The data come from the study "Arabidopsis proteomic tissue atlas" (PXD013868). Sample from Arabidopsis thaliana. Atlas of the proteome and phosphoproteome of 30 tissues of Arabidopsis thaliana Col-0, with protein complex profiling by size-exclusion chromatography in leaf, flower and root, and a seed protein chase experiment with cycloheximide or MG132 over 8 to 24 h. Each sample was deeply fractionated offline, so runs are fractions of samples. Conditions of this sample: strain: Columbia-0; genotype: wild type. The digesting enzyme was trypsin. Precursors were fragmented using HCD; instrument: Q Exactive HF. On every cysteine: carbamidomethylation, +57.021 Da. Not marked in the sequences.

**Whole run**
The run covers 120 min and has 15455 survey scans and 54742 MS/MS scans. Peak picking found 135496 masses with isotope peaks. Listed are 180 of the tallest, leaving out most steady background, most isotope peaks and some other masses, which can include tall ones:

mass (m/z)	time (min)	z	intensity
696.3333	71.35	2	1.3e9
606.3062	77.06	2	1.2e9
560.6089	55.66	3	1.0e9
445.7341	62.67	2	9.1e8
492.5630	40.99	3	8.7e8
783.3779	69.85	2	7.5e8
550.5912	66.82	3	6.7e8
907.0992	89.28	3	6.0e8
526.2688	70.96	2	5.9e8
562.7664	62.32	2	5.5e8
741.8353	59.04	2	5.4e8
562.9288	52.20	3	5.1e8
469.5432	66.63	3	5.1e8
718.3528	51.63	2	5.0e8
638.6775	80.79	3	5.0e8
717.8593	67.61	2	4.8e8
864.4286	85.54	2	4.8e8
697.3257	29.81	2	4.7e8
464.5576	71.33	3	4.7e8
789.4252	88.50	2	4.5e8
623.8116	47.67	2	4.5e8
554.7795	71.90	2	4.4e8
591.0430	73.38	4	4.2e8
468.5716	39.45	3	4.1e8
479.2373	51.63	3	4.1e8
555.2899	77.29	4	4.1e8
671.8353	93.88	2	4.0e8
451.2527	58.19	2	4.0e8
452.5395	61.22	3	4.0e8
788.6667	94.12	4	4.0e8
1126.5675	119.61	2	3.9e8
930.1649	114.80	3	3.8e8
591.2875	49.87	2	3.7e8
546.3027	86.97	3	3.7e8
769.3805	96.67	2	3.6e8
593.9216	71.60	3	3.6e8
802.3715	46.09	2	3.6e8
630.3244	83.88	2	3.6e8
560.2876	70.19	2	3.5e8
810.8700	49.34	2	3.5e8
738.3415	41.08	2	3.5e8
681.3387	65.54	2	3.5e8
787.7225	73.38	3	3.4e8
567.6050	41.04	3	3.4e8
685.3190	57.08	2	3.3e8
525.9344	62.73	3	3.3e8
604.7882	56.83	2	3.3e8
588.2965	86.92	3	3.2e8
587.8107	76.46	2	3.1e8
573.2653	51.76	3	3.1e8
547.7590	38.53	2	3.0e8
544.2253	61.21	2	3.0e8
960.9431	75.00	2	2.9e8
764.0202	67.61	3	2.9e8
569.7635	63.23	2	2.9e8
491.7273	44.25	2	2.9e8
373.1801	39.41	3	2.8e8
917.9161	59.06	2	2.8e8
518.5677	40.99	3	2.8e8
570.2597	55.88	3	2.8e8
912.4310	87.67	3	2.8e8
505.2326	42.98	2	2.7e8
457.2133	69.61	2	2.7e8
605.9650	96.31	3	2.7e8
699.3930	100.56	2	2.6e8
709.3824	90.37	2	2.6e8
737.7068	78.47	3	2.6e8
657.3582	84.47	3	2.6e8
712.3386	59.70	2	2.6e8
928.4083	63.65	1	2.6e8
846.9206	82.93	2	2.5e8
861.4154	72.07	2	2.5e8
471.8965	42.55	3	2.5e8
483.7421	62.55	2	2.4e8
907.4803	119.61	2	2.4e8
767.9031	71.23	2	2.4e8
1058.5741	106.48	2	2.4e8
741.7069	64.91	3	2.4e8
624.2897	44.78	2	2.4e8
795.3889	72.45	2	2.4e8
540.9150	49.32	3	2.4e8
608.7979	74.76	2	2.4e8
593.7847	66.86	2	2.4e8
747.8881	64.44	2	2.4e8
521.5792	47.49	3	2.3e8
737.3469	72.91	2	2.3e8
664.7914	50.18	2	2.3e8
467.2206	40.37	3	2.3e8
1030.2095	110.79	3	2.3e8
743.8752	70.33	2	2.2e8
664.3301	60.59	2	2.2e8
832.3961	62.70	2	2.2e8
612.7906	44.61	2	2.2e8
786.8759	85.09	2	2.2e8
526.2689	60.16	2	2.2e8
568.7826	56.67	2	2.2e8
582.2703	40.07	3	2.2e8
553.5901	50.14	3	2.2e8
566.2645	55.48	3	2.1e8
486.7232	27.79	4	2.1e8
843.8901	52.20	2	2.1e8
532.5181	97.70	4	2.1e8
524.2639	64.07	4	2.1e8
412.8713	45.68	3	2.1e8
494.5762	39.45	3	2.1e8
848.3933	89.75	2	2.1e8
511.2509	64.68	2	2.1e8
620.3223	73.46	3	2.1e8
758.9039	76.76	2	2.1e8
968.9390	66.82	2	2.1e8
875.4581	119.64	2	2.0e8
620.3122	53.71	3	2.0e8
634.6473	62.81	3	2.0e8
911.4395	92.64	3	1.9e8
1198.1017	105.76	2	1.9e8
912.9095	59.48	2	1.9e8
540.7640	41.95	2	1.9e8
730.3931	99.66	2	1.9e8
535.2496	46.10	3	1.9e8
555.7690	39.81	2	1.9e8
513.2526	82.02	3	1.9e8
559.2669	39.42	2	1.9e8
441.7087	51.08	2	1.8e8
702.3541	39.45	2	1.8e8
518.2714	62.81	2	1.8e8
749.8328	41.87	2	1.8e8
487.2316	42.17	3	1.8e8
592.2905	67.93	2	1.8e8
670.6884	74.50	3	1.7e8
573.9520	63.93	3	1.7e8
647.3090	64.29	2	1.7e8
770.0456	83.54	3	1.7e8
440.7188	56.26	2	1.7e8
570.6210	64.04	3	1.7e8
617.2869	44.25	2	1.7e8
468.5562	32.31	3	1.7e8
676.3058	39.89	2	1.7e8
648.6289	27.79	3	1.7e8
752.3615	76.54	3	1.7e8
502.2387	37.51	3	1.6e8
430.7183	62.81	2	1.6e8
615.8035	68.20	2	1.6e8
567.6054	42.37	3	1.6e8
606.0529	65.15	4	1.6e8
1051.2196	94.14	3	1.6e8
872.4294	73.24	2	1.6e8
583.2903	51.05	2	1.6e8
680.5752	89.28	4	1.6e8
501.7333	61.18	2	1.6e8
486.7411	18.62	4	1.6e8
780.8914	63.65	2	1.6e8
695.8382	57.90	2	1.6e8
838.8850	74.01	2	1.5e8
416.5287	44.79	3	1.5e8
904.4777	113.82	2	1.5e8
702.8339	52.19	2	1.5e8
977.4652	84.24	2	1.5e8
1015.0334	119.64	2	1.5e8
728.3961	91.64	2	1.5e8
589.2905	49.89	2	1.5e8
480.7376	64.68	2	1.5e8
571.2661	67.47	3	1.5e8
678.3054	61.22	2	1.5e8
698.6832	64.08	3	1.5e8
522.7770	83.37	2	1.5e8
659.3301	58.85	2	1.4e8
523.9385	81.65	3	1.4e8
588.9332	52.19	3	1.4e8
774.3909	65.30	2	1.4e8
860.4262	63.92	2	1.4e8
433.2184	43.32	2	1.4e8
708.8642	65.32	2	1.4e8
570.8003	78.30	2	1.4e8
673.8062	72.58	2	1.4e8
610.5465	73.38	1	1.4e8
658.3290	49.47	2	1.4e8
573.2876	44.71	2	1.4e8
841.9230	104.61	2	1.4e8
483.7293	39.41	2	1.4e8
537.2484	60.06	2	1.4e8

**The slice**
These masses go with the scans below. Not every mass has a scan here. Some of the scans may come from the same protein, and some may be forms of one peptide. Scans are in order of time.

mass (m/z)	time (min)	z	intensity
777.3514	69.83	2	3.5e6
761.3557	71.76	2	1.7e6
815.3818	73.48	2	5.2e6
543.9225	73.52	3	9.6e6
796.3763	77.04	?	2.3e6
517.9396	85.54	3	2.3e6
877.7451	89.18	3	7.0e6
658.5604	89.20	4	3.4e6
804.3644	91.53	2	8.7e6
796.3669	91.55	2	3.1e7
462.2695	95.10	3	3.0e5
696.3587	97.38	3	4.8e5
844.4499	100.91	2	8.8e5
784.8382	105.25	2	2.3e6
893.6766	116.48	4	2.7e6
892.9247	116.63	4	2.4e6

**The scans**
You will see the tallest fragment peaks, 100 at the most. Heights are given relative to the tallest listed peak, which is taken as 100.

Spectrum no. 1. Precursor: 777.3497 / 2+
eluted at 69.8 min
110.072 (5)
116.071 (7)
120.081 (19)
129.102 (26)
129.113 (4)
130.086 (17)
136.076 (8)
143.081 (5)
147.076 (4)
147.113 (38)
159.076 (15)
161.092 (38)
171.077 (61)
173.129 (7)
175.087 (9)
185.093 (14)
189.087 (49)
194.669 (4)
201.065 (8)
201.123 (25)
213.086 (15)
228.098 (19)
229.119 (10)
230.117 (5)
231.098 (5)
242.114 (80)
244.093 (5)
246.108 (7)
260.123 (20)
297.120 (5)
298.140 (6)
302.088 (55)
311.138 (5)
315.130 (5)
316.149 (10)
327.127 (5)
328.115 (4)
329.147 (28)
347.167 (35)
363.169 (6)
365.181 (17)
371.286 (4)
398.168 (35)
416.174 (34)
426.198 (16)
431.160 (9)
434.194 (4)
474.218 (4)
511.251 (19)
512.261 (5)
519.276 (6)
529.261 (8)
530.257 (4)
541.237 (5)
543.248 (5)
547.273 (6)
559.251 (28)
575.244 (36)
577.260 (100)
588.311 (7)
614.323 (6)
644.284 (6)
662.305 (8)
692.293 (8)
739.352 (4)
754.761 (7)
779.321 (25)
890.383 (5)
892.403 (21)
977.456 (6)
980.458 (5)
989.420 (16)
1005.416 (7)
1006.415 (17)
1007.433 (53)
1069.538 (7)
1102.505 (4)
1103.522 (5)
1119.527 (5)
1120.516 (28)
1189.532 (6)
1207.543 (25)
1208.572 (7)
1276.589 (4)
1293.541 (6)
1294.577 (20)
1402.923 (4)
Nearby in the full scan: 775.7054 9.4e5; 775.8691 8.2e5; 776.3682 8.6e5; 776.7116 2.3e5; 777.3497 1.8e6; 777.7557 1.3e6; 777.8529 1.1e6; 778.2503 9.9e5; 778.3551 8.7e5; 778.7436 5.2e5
Top candidate: TSASSIDLSDPDW(diox)K - 0.90
Explained peaks: 147.113 y1+, 365.181 y2+, 577.260 y4+, 692.293 y5+, 779.321 y6+, 892.403 y7+, 1007.433 y8+, 1120.516 y9+, 1207.543 y10+, 1294.577 y11+, 189.087 b2+, 260.123 b3+, 434.194 b5+, 547.273 b6+, 662.305 b7+, 977.456 b10+, 1189.532 b12+, 129.102 y1-H2O+, 130.086 y1-NH3+, 559.251 y4-H2O+, 989.420 y8-H2O+, 1102.505 y9-H2O+, 171.077 b2-H2O+, 242.114 b3-H2O+, 329.147 b4-H2O+, 416.174 b5-H2O+, 529.261 b6-H2O+, 644.284 b7-H2O+, 161.092 a2+, 519.276 a6+, 159.076 internal-SA, 173.129 internal-SI-CO, 185.093 internal-DP-CO, 201.123 internal-SI, 213.086 internal-DP, 228.098 internal-SAS-H2O, 229.119 internal-ID, 246.108 internal-SAS, 298.140 internal-SID-H2O, 316.149 internal-SID, 328.115 internal-DPD

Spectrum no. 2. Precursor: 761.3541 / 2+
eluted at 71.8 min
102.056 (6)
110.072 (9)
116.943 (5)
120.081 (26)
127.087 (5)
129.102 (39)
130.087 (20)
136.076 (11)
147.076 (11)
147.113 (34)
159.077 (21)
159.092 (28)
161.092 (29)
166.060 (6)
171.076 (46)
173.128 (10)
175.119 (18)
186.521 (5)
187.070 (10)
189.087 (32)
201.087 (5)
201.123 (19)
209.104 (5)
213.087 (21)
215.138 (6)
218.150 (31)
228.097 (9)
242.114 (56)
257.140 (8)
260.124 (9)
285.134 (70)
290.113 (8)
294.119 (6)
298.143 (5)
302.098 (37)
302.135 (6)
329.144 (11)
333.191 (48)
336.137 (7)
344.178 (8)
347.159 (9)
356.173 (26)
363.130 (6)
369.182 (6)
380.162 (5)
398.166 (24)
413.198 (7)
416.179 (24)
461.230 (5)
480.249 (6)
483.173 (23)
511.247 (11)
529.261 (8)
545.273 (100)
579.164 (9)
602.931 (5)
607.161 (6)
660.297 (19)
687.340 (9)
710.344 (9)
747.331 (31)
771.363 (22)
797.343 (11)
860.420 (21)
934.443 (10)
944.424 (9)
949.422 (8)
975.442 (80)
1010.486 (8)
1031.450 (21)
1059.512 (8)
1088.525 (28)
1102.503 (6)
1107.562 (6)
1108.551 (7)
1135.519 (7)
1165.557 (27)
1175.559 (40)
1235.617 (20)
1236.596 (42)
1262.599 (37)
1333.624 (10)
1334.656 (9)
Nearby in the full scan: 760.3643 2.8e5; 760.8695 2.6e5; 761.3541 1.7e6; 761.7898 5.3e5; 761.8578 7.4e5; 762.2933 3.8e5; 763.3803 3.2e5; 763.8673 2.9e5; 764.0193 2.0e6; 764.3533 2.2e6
Against scan 1, this peptide measures about 31.99 Da lighter. Shared peaks include that scan's b2+, b3+ and y1+. Moved by the same mass: that scan's y2+ to 333.191, y4+ to 545.273, y5+ to 660.297, y6+ to 747.331, y7+ to 860.420.
Top candidate: TSASSIDLSDPDWK - 0.99
Explained peaks: 147.113 y1+, 333.191 y2+, 545.273 y4+, 660.297 y5+, 747.331 y6+, 860.420 y7+, 975.442 y8+, 1088.525 y9+, 1175.559 y10+, 1262.599 y11+, 1333.624 y12+, 189.087 b2+, 260.124 b3+, 347.159 b4+, 129.102 y1-H2O+, 130.087 y1-NH3+, 171.076 b2-H2O+, 242.114 b3-H2O+, 329.144 b4-H2O+, 416.179 b5-H2O+, 529.261 b6-H2O+, 161.092 a2+, 159.077 internal-SA, 173.128 internal-SI-CO, 201.123 internal-SI, 213.087 internal-DP, 159.092 Imm-W

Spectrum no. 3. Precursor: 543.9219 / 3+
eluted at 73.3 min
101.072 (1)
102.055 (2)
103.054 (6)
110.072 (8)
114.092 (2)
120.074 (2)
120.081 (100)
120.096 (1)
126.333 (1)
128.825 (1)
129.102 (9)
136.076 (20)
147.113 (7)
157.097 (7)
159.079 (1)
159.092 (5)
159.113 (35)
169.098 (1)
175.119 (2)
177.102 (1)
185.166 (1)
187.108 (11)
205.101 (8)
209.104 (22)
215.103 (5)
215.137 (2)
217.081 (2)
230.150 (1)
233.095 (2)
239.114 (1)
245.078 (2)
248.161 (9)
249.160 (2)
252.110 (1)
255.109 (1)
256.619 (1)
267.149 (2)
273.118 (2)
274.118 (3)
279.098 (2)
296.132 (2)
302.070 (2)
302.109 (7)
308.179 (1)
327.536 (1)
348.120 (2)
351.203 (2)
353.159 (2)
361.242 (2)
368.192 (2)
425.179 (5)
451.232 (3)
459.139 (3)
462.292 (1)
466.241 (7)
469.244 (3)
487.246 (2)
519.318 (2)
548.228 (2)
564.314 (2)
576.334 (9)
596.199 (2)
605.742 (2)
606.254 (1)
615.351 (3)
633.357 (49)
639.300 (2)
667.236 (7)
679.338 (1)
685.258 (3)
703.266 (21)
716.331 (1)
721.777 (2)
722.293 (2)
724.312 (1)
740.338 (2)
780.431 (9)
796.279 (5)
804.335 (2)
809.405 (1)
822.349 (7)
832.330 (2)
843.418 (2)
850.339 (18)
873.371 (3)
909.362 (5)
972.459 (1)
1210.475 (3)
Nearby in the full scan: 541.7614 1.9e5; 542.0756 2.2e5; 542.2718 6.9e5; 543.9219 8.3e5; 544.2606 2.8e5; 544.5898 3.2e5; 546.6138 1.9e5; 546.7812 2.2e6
Top candidate: AHSEYDFFGGGTLTK - 0.99
Explained peaks: 147.113 y1+, 248.161 y2+, 361.242 y3+, 462.292 y4+, 519.318 y5+, 576.334 y6+, 633.357 y7+, 780.431 y8+, 209.104 b2+, 296.132 b3+, 425.179 b4+, 703.266 b6+, 850.339 b7+, 129.102 y1-H2O+, 230.150 y2-H2O+, 615.351 y7-H2O+, 308.179 y7-H2O++, 685.258 b6-H2O+, 832.330 b7-H2O+, 215.137 internal-TL, 217.081 internal-SE, 273.118 internal-GGGT, 279.098 internal-YD, 102.055 Imm-E, 110.072 Imm-H, 120.081 Imm-F, 136.076 Imm-Y

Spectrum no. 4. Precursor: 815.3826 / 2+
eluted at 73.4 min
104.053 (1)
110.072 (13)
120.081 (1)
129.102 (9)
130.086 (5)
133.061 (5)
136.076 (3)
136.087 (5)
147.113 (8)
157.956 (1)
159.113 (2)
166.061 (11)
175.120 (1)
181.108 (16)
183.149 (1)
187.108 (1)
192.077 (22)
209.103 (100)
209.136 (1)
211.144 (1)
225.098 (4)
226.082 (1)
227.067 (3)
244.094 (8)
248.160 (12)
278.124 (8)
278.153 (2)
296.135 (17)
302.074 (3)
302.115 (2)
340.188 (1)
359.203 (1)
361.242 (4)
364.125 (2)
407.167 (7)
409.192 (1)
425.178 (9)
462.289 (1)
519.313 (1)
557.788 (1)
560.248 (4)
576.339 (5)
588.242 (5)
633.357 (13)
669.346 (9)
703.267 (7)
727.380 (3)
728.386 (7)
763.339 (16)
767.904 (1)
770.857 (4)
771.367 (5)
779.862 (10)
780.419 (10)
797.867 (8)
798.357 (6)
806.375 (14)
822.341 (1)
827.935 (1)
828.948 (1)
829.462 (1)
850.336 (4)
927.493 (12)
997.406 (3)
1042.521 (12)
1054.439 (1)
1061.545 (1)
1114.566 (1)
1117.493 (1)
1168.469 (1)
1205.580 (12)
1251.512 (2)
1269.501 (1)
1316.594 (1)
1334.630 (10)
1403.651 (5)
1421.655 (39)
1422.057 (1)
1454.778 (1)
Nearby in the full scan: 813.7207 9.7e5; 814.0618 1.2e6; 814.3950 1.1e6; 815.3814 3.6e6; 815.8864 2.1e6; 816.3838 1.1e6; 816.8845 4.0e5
Same neutral mass as scan 3, in a different charge state and at about the same time. The peaks in common include scan 3's y1+, y2+, y3+, y4+, y5+, y6+, y7+ and y8+.
Top candidate: AHSEYDFFGGGTLTK - 0.99
Explained peaks: 147.113 y1+, 248.160 y2+, 361.242 y3+, 462.289 y4+, 519.313 y5+, 576.339 y6+, 633.357 y7+, 780.419 y8+, 927.493 y9+, 1042.521 y10+, 1205.580 y11+, 1334.630 y12+, 1421.655 y13+, 779.862 y14++, 209.103 b2+, 296.135 b3+, 425.178 b4+, 588.242 b5+, 703.267 b6+, 850.336 b7+, 997.406 b8+, 1168.469 b11+, 129.102 y1-H2O+, 130.086 y1-NH3+, 1403.651 y13-H2O+, 770.857 y14-H2O++, 278.124 b3-H2O+, 407.167 b4-H2O+, 1251.512 b12-H2O+, 181.108 a2+, 560.248 a5+, 822.341 a7+, 806.375 precursor-H2O++, 225.098 internal-HS, 110.072 Imm-H, 120.081 Imm-F, 136.076 Imm-Y

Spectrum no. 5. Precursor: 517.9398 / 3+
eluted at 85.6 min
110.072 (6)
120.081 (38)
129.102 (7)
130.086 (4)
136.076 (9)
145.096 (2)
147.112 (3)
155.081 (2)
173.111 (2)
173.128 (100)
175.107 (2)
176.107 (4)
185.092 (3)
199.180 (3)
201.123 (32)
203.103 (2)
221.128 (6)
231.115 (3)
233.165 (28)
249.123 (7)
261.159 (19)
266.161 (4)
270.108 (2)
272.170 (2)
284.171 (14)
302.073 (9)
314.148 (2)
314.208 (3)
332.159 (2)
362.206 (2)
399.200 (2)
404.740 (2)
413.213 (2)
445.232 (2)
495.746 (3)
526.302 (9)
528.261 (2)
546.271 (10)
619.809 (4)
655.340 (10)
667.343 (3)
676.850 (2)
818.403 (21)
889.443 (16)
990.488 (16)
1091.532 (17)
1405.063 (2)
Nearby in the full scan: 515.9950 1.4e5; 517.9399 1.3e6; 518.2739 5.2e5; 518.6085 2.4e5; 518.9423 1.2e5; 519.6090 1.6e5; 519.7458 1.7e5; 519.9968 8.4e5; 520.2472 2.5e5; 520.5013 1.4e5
Top candidate: SLLFTTAYELEHK - 0.99
Explained peaks: 147.112 y1+, 284.171 y2+, 413.213 y3+, 526.302 y4+, 655.340 y5+, 818.403 y6+, 889.443 y7+, 990.488 y8+, 495.746 y8++, 1091.532 y9+, 546.271 y9++, 619.809 y10++, 201.123 b2+, 314.208 b3+, 129.102 y1-H2O+, 130.086 y1-NH3+, 266.161 y2-H2O+, 667.343 y11-H2O++, 173.128 a2+, 175.107 internal-TT-CO, 185.092 internal-TT-H2O, 203.103 internal-TT, 221.128 internal-FT-CO, 231.115 internal-FT-H2O, 233.165 internal-LF-CO, 249.123 internal-FT, 261.159 internal-LF, 362.206 internal-LFT, 110.072 Imm-H, 120.081 Imm-F, 136.076 Imm-Y

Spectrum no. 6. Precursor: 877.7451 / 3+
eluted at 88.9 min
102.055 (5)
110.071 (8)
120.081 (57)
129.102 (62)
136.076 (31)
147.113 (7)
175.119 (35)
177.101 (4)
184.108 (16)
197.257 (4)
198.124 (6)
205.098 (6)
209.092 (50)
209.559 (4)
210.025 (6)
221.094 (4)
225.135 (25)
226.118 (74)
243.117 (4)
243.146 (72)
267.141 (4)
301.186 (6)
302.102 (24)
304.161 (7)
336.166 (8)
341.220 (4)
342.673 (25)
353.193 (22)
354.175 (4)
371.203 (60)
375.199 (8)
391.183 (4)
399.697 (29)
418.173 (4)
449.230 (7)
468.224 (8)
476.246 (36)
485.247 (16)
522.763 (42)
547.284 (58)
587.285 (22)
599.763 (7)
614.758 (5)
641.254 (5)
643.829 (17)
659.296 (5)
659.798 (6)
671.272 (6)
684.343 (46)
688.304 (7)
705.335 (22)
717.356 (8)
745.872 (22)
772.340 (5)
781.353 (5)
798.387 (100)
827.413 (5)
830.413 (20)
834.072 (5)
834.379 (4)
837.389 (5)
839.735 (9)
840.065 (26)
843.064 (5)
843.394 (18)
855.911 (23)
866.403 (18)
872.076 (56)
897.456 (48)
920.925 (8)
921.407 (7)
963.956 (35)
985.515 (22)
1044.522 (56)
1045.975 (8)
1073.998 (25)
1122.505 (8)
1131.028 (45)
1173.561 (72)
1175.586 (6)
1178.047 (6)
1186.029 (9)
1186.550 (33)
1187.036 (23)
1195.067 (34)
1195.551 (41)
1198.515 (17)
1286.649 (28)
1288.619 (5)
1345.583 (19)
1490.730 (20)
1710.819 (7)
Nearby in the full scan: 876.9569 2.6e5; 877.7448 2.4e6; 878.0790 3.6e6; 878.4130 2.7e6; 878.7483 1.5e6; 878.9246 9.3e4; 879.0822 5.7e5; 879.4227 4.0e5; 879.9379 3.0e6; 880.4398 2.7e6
Top candidate: NKQNGYSEGYGFIEFVNHATAER - 0.99
Explained peaks: 175.119 y1+, 304.161 y2+, 375.199 y3+, 476.246 y4+, 547.284 y5+, 684.343 y6+, 342.673 y6++, 798.387 y7+, 399.697 y7++, 897.456 y8+, 449.230 y8++, 1044.522 y9+, 522.763 y9++, 1173.561 y10+, 587.285 y10++, 1286.649 y11+, 643.829 y11++, 717.356 y12++, 1490.730 y13+, 745.872 y13++, 827.413 y14++, 1710.819 y15+, 855.911 y15++, 963.956 y17++, 1073.998 y19++, 1131.028 y20++, 839.735 y22+++, 243.146 b2+, 371.203 b3+, 485.247 b4+, 705.335 b6+, 921.407 b8+, 1198.515 b11+, 599.763 b11++, 1345.583 b12+, 781.353 y7-NH3+, 391.183 y7-NH3++, 1122.505 y20-NH3++, 1186.029 y21-H2O++, 1186.550 y21-NH3++, 225.135 b2-H2O+, 226.118 b2-NH3+, 353.193 b3-H2O+, 354.175 b3-NH3+, 177.101 b3-H2O++, 468.224 b4-NH3+, 688.304 b6-NH3+, 872.076 precursor-NH3+++, 205.098 internal-GF, 221.094 internal-GY, 102.055 Imm-E, 110.071 Imm-H, 120.081 Imm-F, 136.076 Imm-Y, 840.065 y22+++ M+1

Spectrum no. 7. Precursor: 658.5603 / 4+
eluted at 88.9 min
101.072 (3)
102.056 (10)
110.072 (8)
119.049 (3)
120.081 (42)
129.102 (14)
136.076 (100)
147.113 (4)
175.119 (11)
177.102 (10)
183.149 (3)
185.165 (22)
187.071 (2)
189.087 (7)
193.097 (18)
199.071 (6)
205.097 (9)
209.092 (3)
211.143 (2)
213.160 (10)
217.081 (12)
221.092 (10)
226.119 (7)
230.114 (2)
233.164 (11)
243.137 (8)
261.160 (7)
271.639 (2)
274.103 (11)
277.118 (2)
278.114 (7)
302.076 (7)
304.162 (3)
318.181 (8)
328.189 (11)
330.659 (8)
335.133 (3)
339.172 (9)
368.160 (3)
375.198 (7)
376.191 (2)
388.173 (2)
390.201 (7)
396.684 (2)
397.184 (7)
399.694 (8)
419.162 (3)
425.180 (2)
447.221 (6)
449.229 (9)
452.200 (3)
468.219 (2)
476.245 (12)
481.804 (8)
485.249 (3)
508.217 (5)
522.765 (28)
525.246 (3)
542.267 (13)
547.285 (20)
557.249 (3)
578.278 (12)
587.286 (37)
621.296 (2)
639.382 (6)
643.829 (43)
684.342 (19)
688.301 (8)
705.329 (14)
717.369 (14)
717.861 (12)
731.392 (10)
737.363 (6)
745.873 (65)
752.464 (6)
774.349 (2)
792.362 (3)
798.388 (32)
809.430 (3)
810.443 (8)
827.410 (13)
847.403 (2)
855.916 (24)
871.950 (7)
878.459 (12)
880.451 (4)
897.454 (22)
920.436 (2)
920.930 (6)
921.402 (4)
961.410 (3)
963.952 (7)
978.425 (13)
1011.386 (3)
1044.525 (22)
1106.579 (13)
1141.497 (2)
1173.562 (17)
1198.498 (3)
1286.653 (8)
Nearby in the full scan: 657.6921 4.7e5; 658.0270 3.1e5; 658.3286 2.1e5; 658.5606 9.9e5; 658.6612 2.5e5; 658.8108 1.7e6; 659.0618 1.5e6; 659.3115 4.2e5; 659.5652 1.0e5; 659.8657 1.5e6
The same neutral mass as scan 6, at another charge and at about the same time. Recurring here: that scan's y10++, y11+, y11++, y12++, y13++, y14++, y15++ and y17++.
Top candidate: NKQNGYSEGYGFIEFVNHATAER - 0.99
Explained peaks: 175.119 y1+, 304.162 y2+, 375.198 y3+, 476.245 y4+, 547.285 y5+, 684.342 y6+, 798.388 y7+, 399.694 y7++, 897.454 y8+, 449.229 y8++, 1044.525 y9+, 522.765 y9++, 1173.562 y10+, 587.286 y10++, 1286.653 y11+, 643.829 y11++, 717.369 y12++, 745.873 y13++, 827.410 y14++, 855.916 y15++, 920.436 y16++, 963.952 y17++, 485.249 b4+, 542.267 b5+, 271.639 b5++, 705.329 b6+, 792.362 b7+, 396.684 b7++, 921.402 b8+, 978.425 b9+, 1141.497 b10+, 1198.498 b11+, 230.114 y4-NH3++, 578.278 y10-H2O++, 737.363 y13-NH3++, 847.403 y15-NH3++, 226.119 b2-NH3+, 177.102 b3-H2O++, 468.219 b4-NH3+, 525.246 b5-NH3+, 688.301 b6-NH3+, 774.349 b7-H2O+, 388.173 b7-NH3++, 452.200 b8-H2O++, 961.410 b9-NH3+, 187.071 internal-EG, 189.087 internal-SE-CO, 193.097 internal-GY-CO, 199.071 internal-SE-H2O, 205.097 internal-GF, 217.081 internal-SE, 221.092 internal-GY, 233.164 internal-FI-CO, 261.160 internal-FI, 274.103 internal-SEG, 277.118 internal-EF, 278.114 internal-GYG, 318.181 internal-GFI, 335.133 internal-NGY, 368.160 internal-YGF, 390.201 internal-FIE, 425.180 internal-GYGF, 447.221 internal-GFIE, 101.072 Imm-Q, 102.056 Imm-E, 110.072 Imm-H, 120.081 Imm-F, 136.076 Imm-Y

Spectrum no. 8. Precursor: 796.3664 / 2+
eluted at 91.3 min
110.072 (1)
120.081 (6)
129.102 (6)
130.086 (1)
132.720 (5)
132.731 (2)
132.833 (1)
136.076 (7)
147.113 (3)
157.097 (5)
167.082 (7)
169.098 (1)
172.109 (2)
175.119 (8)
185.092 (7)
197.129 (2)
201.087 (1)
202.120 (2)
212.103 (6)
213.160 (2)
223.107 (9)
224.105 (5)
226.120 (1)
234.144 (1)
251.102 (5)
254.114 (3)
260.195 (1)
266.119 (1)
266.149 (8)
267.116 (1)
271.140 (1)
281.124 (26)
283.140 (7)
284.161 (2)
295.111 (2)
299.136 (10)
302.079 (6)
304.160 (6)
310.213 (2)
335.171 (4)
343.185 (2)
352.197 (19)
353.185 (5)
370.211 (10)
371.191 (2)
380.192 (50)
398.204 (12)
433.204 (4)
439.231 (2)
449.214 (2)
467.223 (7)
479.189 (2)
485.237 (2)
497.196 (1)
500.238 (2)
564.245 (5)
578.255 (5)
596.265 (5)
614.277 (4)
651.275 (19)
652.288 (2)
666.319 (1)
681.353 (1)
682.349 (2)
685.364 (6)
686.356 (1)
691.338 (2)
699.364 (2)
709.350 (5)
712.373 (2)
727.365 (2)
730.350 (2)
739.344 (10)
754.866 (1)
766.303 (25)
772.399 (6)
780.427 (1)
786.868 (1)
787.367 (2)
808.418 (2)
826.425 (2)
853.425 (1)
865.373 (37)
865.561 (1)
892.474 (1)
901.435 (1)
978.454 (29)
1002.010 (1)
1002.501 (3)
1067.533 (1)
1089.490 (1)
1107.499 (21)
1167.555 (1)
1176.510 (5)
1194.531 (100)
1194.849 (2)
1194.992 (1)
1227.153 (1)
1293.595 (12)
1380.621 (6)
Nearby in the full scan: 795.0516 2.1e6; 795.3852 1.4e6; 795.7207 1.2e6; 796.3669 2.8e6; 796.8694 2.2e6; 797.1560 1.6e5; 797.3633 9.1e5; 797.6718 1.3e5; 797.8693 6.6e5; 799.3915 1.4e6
Top candidate: GGPSVSEIVDSMEER - 0.99
Explained peaks: 175.119 y1+, 304.160 y2+, 433.204 y3+, 564.245 y4+, 651.275 y5+, 766.303 y6+, 865.373 y7+, 978.454 y8+, 1107.499 y9+, 1194.531 y10+, 1293.595 y11+, 1380.621 y12+, 739.344 y13++, 212.103 b3+, 299.136 b4+, 398.204 b5+, 485.237 b6+, 614.277 b7+, 727.365 b8+, 826.425 b9+, 1089.490 y9-H2O+, 1176.510 y10-H2O+, 281.124 b4-H2O+, 380.192 b5-H2O+, 467.223 b6-H2O+, 596.265 b7-H2O+, 709.350 b8-H2O+, 808.418 b9-H2O+, 271.140 a4+, 370.211 a5+, 699.364 a8+, 787.367 precursor-H2O++, 157.097 internal-PS-CO, 167.082 internal-PS-H2O, 185.092 internal-PS, 213.160 internal-IV, 266.149 internal-PSV-H2O, 284.161 internal-PSV, 371.191 internal-PSVS, 500.238 internal-PSVSE

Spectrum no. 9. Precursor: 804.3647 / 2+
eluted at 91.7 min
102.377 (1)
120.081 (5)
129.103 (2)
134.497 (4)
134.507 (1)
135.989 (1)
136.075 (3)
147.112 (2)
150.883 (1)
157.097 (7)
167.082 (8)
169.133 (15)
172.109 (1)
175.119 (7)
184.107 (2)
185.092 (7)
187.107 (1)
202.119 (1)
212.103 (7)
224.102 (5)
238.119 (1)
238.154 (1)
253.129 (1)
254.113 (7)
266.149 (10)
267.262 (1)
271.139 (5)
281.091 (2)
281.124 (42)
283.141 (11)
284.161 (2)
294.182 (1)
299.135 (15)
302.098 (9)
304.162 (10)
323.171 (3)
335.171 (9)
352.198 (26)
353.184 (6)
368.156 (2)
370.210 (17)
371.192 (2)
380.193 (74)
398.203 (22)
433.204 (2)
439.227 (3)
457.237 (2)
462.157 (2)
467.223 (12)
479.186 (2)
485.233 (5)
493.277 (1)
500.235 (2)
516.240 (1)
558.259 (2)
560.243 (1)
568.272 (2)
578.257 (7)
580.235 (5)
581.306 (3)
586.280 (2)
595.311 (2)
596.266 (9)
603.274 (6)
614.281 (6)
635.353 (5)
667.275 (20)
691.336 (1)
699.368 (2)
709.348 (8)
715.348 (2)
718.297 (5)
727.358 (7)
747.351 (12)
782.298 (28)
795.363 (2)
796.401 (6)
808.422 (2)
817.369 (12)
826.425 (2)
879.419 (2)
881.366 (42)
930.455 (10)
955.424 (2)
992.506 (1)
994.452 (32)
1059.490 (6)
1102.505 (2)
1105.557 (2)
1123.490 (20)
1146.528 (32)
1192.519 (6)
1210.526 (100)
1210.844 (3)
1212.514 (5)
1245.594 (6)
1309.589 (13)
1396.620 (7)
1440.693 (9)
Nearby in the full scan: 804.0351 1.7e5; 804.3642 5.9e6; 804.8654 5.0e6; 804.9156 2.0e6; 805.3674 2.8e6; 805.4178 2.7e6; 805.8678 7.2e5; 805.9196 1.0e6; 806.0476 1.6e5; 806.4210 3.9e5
Relative to scan 8, this peptide measures about 16.00 Da heavier. Recurring here: scan 8's b5+, b6+, b7+, b8+, b9+, y1+, y2+ and y3+. Shifted by that mass: scan 8's y4+ to 580.235, y5+ to 667.275, y6+ to 782.298, y7+ to 881.366, y8+ to 994.452.
Top candidate: GGPSVSEIVDSM(ox)EER - 0.99
Explained peaks: 175.119 y1+, 304.162 y2+, 433.204 y3+, 580.235 y4+, 667.275 y5+, 782.298 y6+, 881.366 y7+, 994.452 y8+, 1123.490 y9+, 1210.526 y10+, 1309.589 y11+, 1396.620 y12+, 747.351 y13++, 212.103 b3+, 299.135 b4+, 398.203 b5+, 485.233 b6+, 614.281 b7+, 727.358 b8+, 826.425 b9+, 516.240 y4-CH4SO+, 603.274 y5-CH4SO+, 718.297 y6-CH4SO+, 817.369 y7-CH4SO+, 930.455 y8-CH4SO+, 1059.490 y9-CH4SO+, 1146.528 y10-CH4SO+, 1192.519 y10-H2O+, 1245.594 y11-CH4SO+, 715.348 y13-CH4SO++, 281.124 b4-H2O+, 380.193 b5-H2O+, 467.223 b6-H2O+, 596.266 b7-H2O+, 709.348 b8-H2O+, 808.422 b9-H2O+, 184.107 a3+, 271.139 a4+, 370.210 a5+, 457.237 a6+, 586.280 a7+, 699.368 a8+, 795.363 precursor-H2O++, 157.097 internal-PS-CO, 167.082 internal-PS-H2O, 185.092 internal-PS, 187.107 internal-SV, 266.149 internal-PSV-H2O, 284.161 internal-PSV, 371.192 internal-PSVS, 500.235 internal-PSVSE

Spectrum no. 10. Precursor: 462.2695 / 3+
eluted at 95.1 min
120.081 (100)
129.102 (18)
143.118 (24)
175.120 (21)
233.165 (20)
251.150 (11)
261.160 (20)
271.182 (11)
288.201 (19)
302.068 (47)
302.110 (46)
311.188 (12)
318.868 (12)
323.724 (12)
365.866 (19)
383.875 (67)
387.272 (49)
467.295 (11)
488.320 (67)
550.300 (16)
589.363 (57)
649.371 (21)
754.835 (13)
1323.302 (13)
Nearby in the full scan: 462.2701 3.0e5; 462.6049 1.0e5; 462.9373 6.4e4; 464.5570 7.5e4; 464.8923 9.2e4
Top candidate: GLIHEVFTTVLR - 0.99
Explained peaks: 175.120 y1+, 288.201 y2+, 387.272 y3+, 488.320 y4+, 589.363 y5+, 550.300 b5+, 649.371 b6+, 271.182 y2-NH3+, 143.118 a2+, 251.150 internal-IH, 120.081 Imm-F

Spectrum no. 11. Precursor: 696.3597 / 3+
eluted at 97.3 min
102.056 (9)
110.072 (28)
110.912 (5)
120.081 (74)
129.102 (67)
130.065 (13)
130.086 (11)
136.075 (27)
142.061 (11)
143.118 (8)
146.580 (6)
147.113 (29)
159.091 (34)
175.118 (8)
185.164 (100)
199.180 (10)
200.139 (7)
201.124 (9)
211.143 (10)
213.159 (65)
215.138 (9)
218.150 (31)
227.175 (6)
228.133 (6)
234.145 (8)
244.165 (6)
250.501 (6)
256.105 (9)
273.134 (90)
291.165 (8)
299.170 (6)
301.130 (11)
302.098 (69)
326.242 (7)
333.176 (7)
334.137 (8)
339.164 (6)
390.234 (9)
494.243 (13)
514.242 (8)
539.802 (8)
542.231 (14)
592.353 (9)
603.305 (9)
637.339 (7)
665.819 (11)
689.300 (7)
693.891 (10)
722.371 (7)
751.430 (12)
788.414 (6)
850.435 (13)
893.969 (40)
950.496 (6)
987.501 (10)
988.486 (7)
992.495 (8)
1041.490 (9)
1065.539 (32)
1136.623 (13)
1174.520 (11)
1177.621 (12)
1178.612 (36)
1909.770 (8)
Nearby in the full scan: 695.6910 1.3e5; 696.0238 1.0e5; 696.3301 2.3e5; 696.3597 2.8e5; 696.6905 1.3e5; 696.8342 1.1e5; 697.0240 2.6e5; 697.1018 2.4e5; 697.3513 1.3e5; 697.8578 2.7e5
Top candidate: NWGEVDLHGNTLTFLVGSK - 0.98
Explained peaks: 147.113 y1+, 234.145 y2+, 291.165 y3+, 390.234 y4+, 751.430 y7+, 1136.623 y11+, 637.339 y12++, 693.891 y13++, 893.969 y17++, 301.130 b2+, 129.102 y1-H2O+, 130.086 y1-NH3+, 273.134 a2+, 102.056 Imm-E, 110.072 Imm-H, 120.081 Imm-F, 159.091 Imm-W
Probable co-eluting peptide: DAFAHFGDVVDAK/2 at m/z 696.34, with 218.150 y2+, 333.176 y3+, 334.137 b3+, 542.231 b5+, 689.300 b6+, 1174.520 b11+

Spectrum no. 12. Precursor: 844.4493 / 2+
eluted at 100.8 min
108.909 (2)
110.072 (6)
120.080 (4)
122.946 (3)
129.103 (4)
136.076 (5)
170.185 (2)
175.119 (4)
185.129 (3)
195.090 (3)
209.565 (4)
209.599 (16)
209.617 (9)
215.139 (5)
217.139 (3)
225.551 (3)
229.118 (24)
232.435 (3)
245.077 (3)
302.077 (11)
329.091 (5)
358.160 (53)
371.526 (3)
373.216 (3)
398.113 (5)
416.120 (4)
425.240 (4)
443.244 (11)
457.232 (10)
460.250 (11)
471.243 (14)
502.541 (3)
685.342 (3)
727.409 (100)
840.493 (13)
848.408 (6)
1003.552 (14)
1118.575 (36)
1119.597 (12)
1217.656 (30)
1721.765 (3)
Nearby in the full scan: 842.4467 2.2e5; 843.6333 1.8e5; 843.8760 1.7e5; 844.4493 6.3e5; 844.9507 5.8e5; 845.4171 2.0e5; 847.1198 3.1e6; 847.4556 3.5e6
Top candidate: LDEIVDYIPGLSPTR - 0.99
Explained peaks: 175.119 y1+, 373.216 y3+, 460.250 y4+, 727.409 y7+, 840.493 y8+, 1003.552 y9+, 1118.575 y10+, 1217.656 y11+, 229.118 b2+, 358.160 b3+, 471.243 b4+, 685.342 b6+, 848.408 b7+, 245.077 internal-DE, 457.232 internal-DEIV, 136.076 Imm-Y

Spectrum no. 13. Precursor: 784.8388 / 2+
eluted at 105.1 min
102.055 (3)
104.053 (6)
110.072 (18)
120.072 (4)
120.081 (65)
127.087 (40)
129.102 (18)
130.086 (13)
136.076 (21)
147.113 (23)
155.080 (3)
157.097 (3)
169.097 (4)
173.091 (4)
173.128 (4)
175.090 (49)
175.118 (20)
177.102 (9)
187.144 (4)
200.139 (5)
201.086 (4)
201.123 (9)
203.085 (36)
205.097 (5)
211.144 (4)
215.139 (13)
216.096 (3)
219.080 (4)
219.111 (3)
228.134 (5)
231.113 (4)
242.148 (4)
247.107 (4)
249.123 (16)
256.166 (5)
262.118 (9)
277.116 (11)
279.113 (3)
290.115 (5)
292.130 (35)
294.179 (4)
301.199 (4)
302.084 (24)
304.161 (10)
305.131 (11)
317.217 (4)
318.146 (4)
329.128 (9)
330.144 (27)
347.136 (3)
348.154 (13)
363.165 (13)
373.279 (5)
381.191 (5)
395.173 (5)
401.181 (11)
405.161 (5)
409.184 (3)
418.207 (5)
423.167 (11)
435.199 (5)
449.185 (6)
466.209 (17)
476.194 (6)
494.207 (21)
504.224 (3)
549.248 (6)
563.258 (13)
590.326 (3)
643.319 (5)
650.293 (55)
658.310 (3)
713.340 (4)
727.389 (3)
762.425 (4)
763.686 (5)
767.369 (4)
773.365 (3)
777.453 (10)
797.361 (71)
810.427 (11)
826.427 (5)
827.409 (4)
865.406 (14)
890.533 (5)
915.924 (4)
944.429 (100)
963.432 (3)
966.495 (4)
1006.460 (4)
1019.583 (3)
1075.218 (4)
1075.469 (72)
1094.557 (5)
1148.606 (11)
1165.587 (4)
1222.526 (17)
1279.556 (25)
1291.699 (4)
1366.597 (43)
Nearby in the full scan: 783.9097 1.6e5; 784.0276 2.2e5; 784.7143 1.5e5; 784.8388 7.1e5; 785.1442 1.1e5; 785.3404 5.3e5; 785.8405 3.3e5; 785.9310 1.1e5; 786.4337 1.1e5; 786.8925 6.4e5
Top candidate: AMSGFMFFSQMER - 0.99
Explained peaks: 175.118 y1+, 304.161 y2+, 435.199 y3+, 563.258 y4+, 650.293 y5+, 797.361 y6+, 944.429 y7+, 1075.469 y8+, 1222.526 y9+, 1279.556 y10+, 1366.597 y11+, 203.085 b2+, 290.115 b3+, 347.136 b4+, 494.207 b5+, 329.128 b4-H2O+, 476.194 b5-H2O+, 175.090 a2+, 262.118 a3+, 466.209 a5+, 177.102 internal-GF-CO, 205.097 internal-GF, 216.096 internal-SQ, 219.080 internal-MS, 279.113 internal-FM, 292.130 internal-SGF, 363.165 internal-FSQ, 423.167 internal-MSGF, 102.055 Imm-E, 104.053 Imm-M, 120.081 Imm-F
Probable co-eluting peptide: EFAAEEISSMVLIK/2 at m/z 783.91, with 147.113 y1+, 277.116 b2+, 348.154 b3+, 373.279 y3+, 777.453 y7+, 890.533 y8+, 1019.583 y9+

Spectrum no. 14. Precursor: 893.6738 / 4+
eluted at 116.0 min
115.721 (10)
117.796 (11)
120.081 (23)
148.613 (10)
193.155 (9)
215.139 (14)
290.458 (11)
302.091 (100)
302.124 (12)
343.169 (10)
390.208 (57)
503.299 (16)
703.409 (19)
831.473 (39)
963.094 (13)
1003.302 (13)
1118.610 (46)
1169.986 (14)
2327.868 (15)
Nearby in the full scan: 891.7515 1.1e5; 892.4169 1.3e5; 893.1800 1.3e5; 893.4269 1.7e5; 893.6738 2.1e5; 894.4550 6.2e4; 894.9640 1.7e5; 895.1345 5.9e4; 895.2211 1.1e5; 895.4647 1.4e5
Top candidate: AEHFSRPAFDAEMSQFEN(deam)NEISSIQSLISQR selected as M+2 - 0.30; else AEHFSRPAFDAEMSQFENN(deam)EISSIQSLISQR selected as M+2 - 0.20; else AEHFSRPAFDAEMSQ(deam)FENNEISSIQSLISQR selected as M+2 - 0.05; else other - 0.45
Explained peaks, taking the likeliest candidate: 390.208 y3+, 503.299 y4+, 703.409 y6+, 831.473 y7+, 1118.610 y10+, 1169.986 b20++, 120.081 Imm-F

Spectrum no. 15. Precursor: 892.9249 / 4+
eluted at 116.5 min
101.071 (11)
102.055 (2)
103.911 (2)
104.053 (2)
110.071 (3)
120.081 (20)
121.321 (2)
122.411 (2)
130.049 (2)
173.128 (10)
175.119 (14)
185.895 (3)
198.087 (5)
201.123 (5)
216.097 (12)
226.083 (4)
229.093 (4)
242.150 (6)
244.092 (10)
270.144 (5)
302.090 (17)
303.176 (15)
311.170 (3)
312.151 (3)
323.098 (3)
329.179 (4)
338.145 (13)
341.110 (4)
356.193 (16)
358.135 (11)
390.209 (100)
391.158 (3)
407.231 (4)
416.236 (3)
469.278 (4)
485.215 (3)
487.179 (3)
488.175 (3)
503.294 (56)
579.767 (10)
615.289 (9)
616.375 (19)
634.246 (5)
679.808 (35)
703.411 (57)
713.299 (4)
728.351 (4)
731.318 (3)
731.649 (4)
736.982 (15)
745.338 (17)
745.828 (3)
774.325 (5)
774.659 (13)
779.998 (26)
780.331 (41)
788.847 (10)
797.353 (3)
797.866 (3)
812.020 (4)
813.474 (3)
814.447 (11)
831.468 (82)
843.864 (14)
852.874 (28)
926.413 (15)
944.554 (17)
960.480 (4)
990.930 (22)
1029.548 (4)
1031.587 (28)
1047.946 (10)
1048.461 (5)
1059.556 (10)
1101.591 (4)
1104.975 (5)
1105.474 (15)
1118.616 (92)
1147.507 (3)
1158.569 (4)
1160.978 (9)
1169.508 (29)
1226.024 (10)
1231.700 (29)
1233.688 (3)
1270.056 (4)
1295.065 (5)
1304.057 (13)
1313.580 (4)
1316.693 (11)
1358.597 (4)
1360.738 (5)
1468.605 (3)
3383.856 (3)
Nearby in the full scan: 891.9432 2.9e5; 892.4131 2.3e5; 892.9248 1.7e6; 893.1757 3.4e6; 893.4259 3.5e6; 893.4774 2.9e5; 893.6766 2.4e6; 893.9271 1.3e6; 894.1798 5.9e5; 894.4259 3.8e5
Top candidate: AEHFSRPAFDAEMSQFENNEISSIQSLISQR - 0.99
Explained peaks: 175.119 y1+, 303.176 y2+, 390.209 y3+, 503.294 y4+, 616.375 y5+, 703.411 y6+, 831.468 y7+, 416.236 y7++, 944.554 y8+, 1031.587 y9+, 1118.616 y10+, 1231.700 y11+, 1360.738 y12+, 338.145 b3+, 485.215 b4+, 728.351 b6+, 579.767 b10++, 615.289 b11++, 1358.597 b12+, 679.808 b12++, 745.338 b13++, 788.847 b14++, 852.874 b15++, 926.413 b16++, 990.930 b17++, 1047.946 b18++, 1104.975 b19++, 736.982 b19+++, 1169.508 b20++, 779.998 b20+++, 1226.024 b21++, 814.447 y7-NH3+, 407.231 y7-H2O++, 1101.591 y10-NH3+, 780.331 b14-NH3++, 843.864 b15-H2O++, 1160.978 b20-NH3++, 1304.057 b23-H2O++, 173.128 internal-IS-CO, 198.087 internal-SQ-H2O, 201.123 internal-IS, 216.097 internal-SQ, 226.083 internal-EN-H2O, 229.093 internal-NN, 242.150 internal-IQ, 244.092 internal-EN, 311.170 internal-SIQ-H2O, 329.179 internal-SIQ, 358.135 internal-ENN, 391.158 internal-FEN, 487.179 internal-ENNE, 101.071 Imm-Q, 102.055 Imm-E, 104.053 Imm-M, 110.071 Imm-H, 120.081 Imm-F

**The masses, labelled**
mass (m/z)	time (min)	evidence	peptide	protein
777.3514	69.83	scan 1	TSASSIDLSDPDW(diox)K	PFK5
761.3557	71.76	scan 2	TSASSIDLSDPDWK	PFK5
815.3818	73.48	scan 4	AHSEYDFFGGGTLTK	DPB2
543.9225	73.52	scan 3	AHSEYDFFGGGTLTK	DPB2
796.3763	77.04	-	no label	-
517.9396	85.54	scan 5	SLLFTTAYELEHK	hypothetical protein (A0A7G2EA57)
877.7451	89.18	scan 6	NKQNGYSEGYGFIEFVNHATAER	RBP45C
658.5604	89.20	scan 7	NKQNGYSEGYGFIEFVNHATAER	RBP45C
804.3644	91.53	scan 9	GGPSVSEIVDSM(ox)EER	PFK5
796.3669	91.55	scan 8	GGPSVSEIVDSMEER	PFK5
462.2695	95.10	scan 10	GLIHEVFTTVLR	SSRP1
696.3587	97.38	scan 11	NWGEVDLHGNTLTFLVGSK	SSRP1
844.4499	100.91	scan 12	LDEIVDYIPGLSPTR	hypothetical protein (A0A7G2EA57)
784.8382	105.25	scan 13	AMSGFMFFSQMER	SSRP1
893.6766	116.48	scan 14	AEHFSRPAFDAEMSQFEN(deam)NEISSIQSLISQR selected as M+2 (only a guess)	DPB2, if the peptide is right
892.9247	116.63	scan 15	AEHFSRPAFDAEMSQFENNEISSIQSLISQR	DPB2

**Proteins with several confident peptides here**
- Scans 1, 2, 8 and 9: 2 peptides of ATP-dependent 6-phosphofructokinase 5, chloroplastic (PFK5, Q8VYN6). These scans cover residues 61-74 and 254-268 of its 537 residues.
- Scans 3, 4 and 15: 2 peptides of DNA polymerase epsilon subunit B (DPB2, Q500V9). These scans cover residues 145-175 and 252-266 of its 526 residues. Scan 14 may belong here too.
- Scans 5 and 12: 2 peptides of hypothetical protein (AT9943_LOCUS8077, A0A7G2EA57). These scans cover residues 211-223 and 527-541 of its 714 residues.
- Scans 10, 11 and 13: 3 peptides of FACT complex subunit SSRP1 (SSRP1, Q05153). These scans cover residues 108-126, 318-329 and 565-577 of its 646 residues.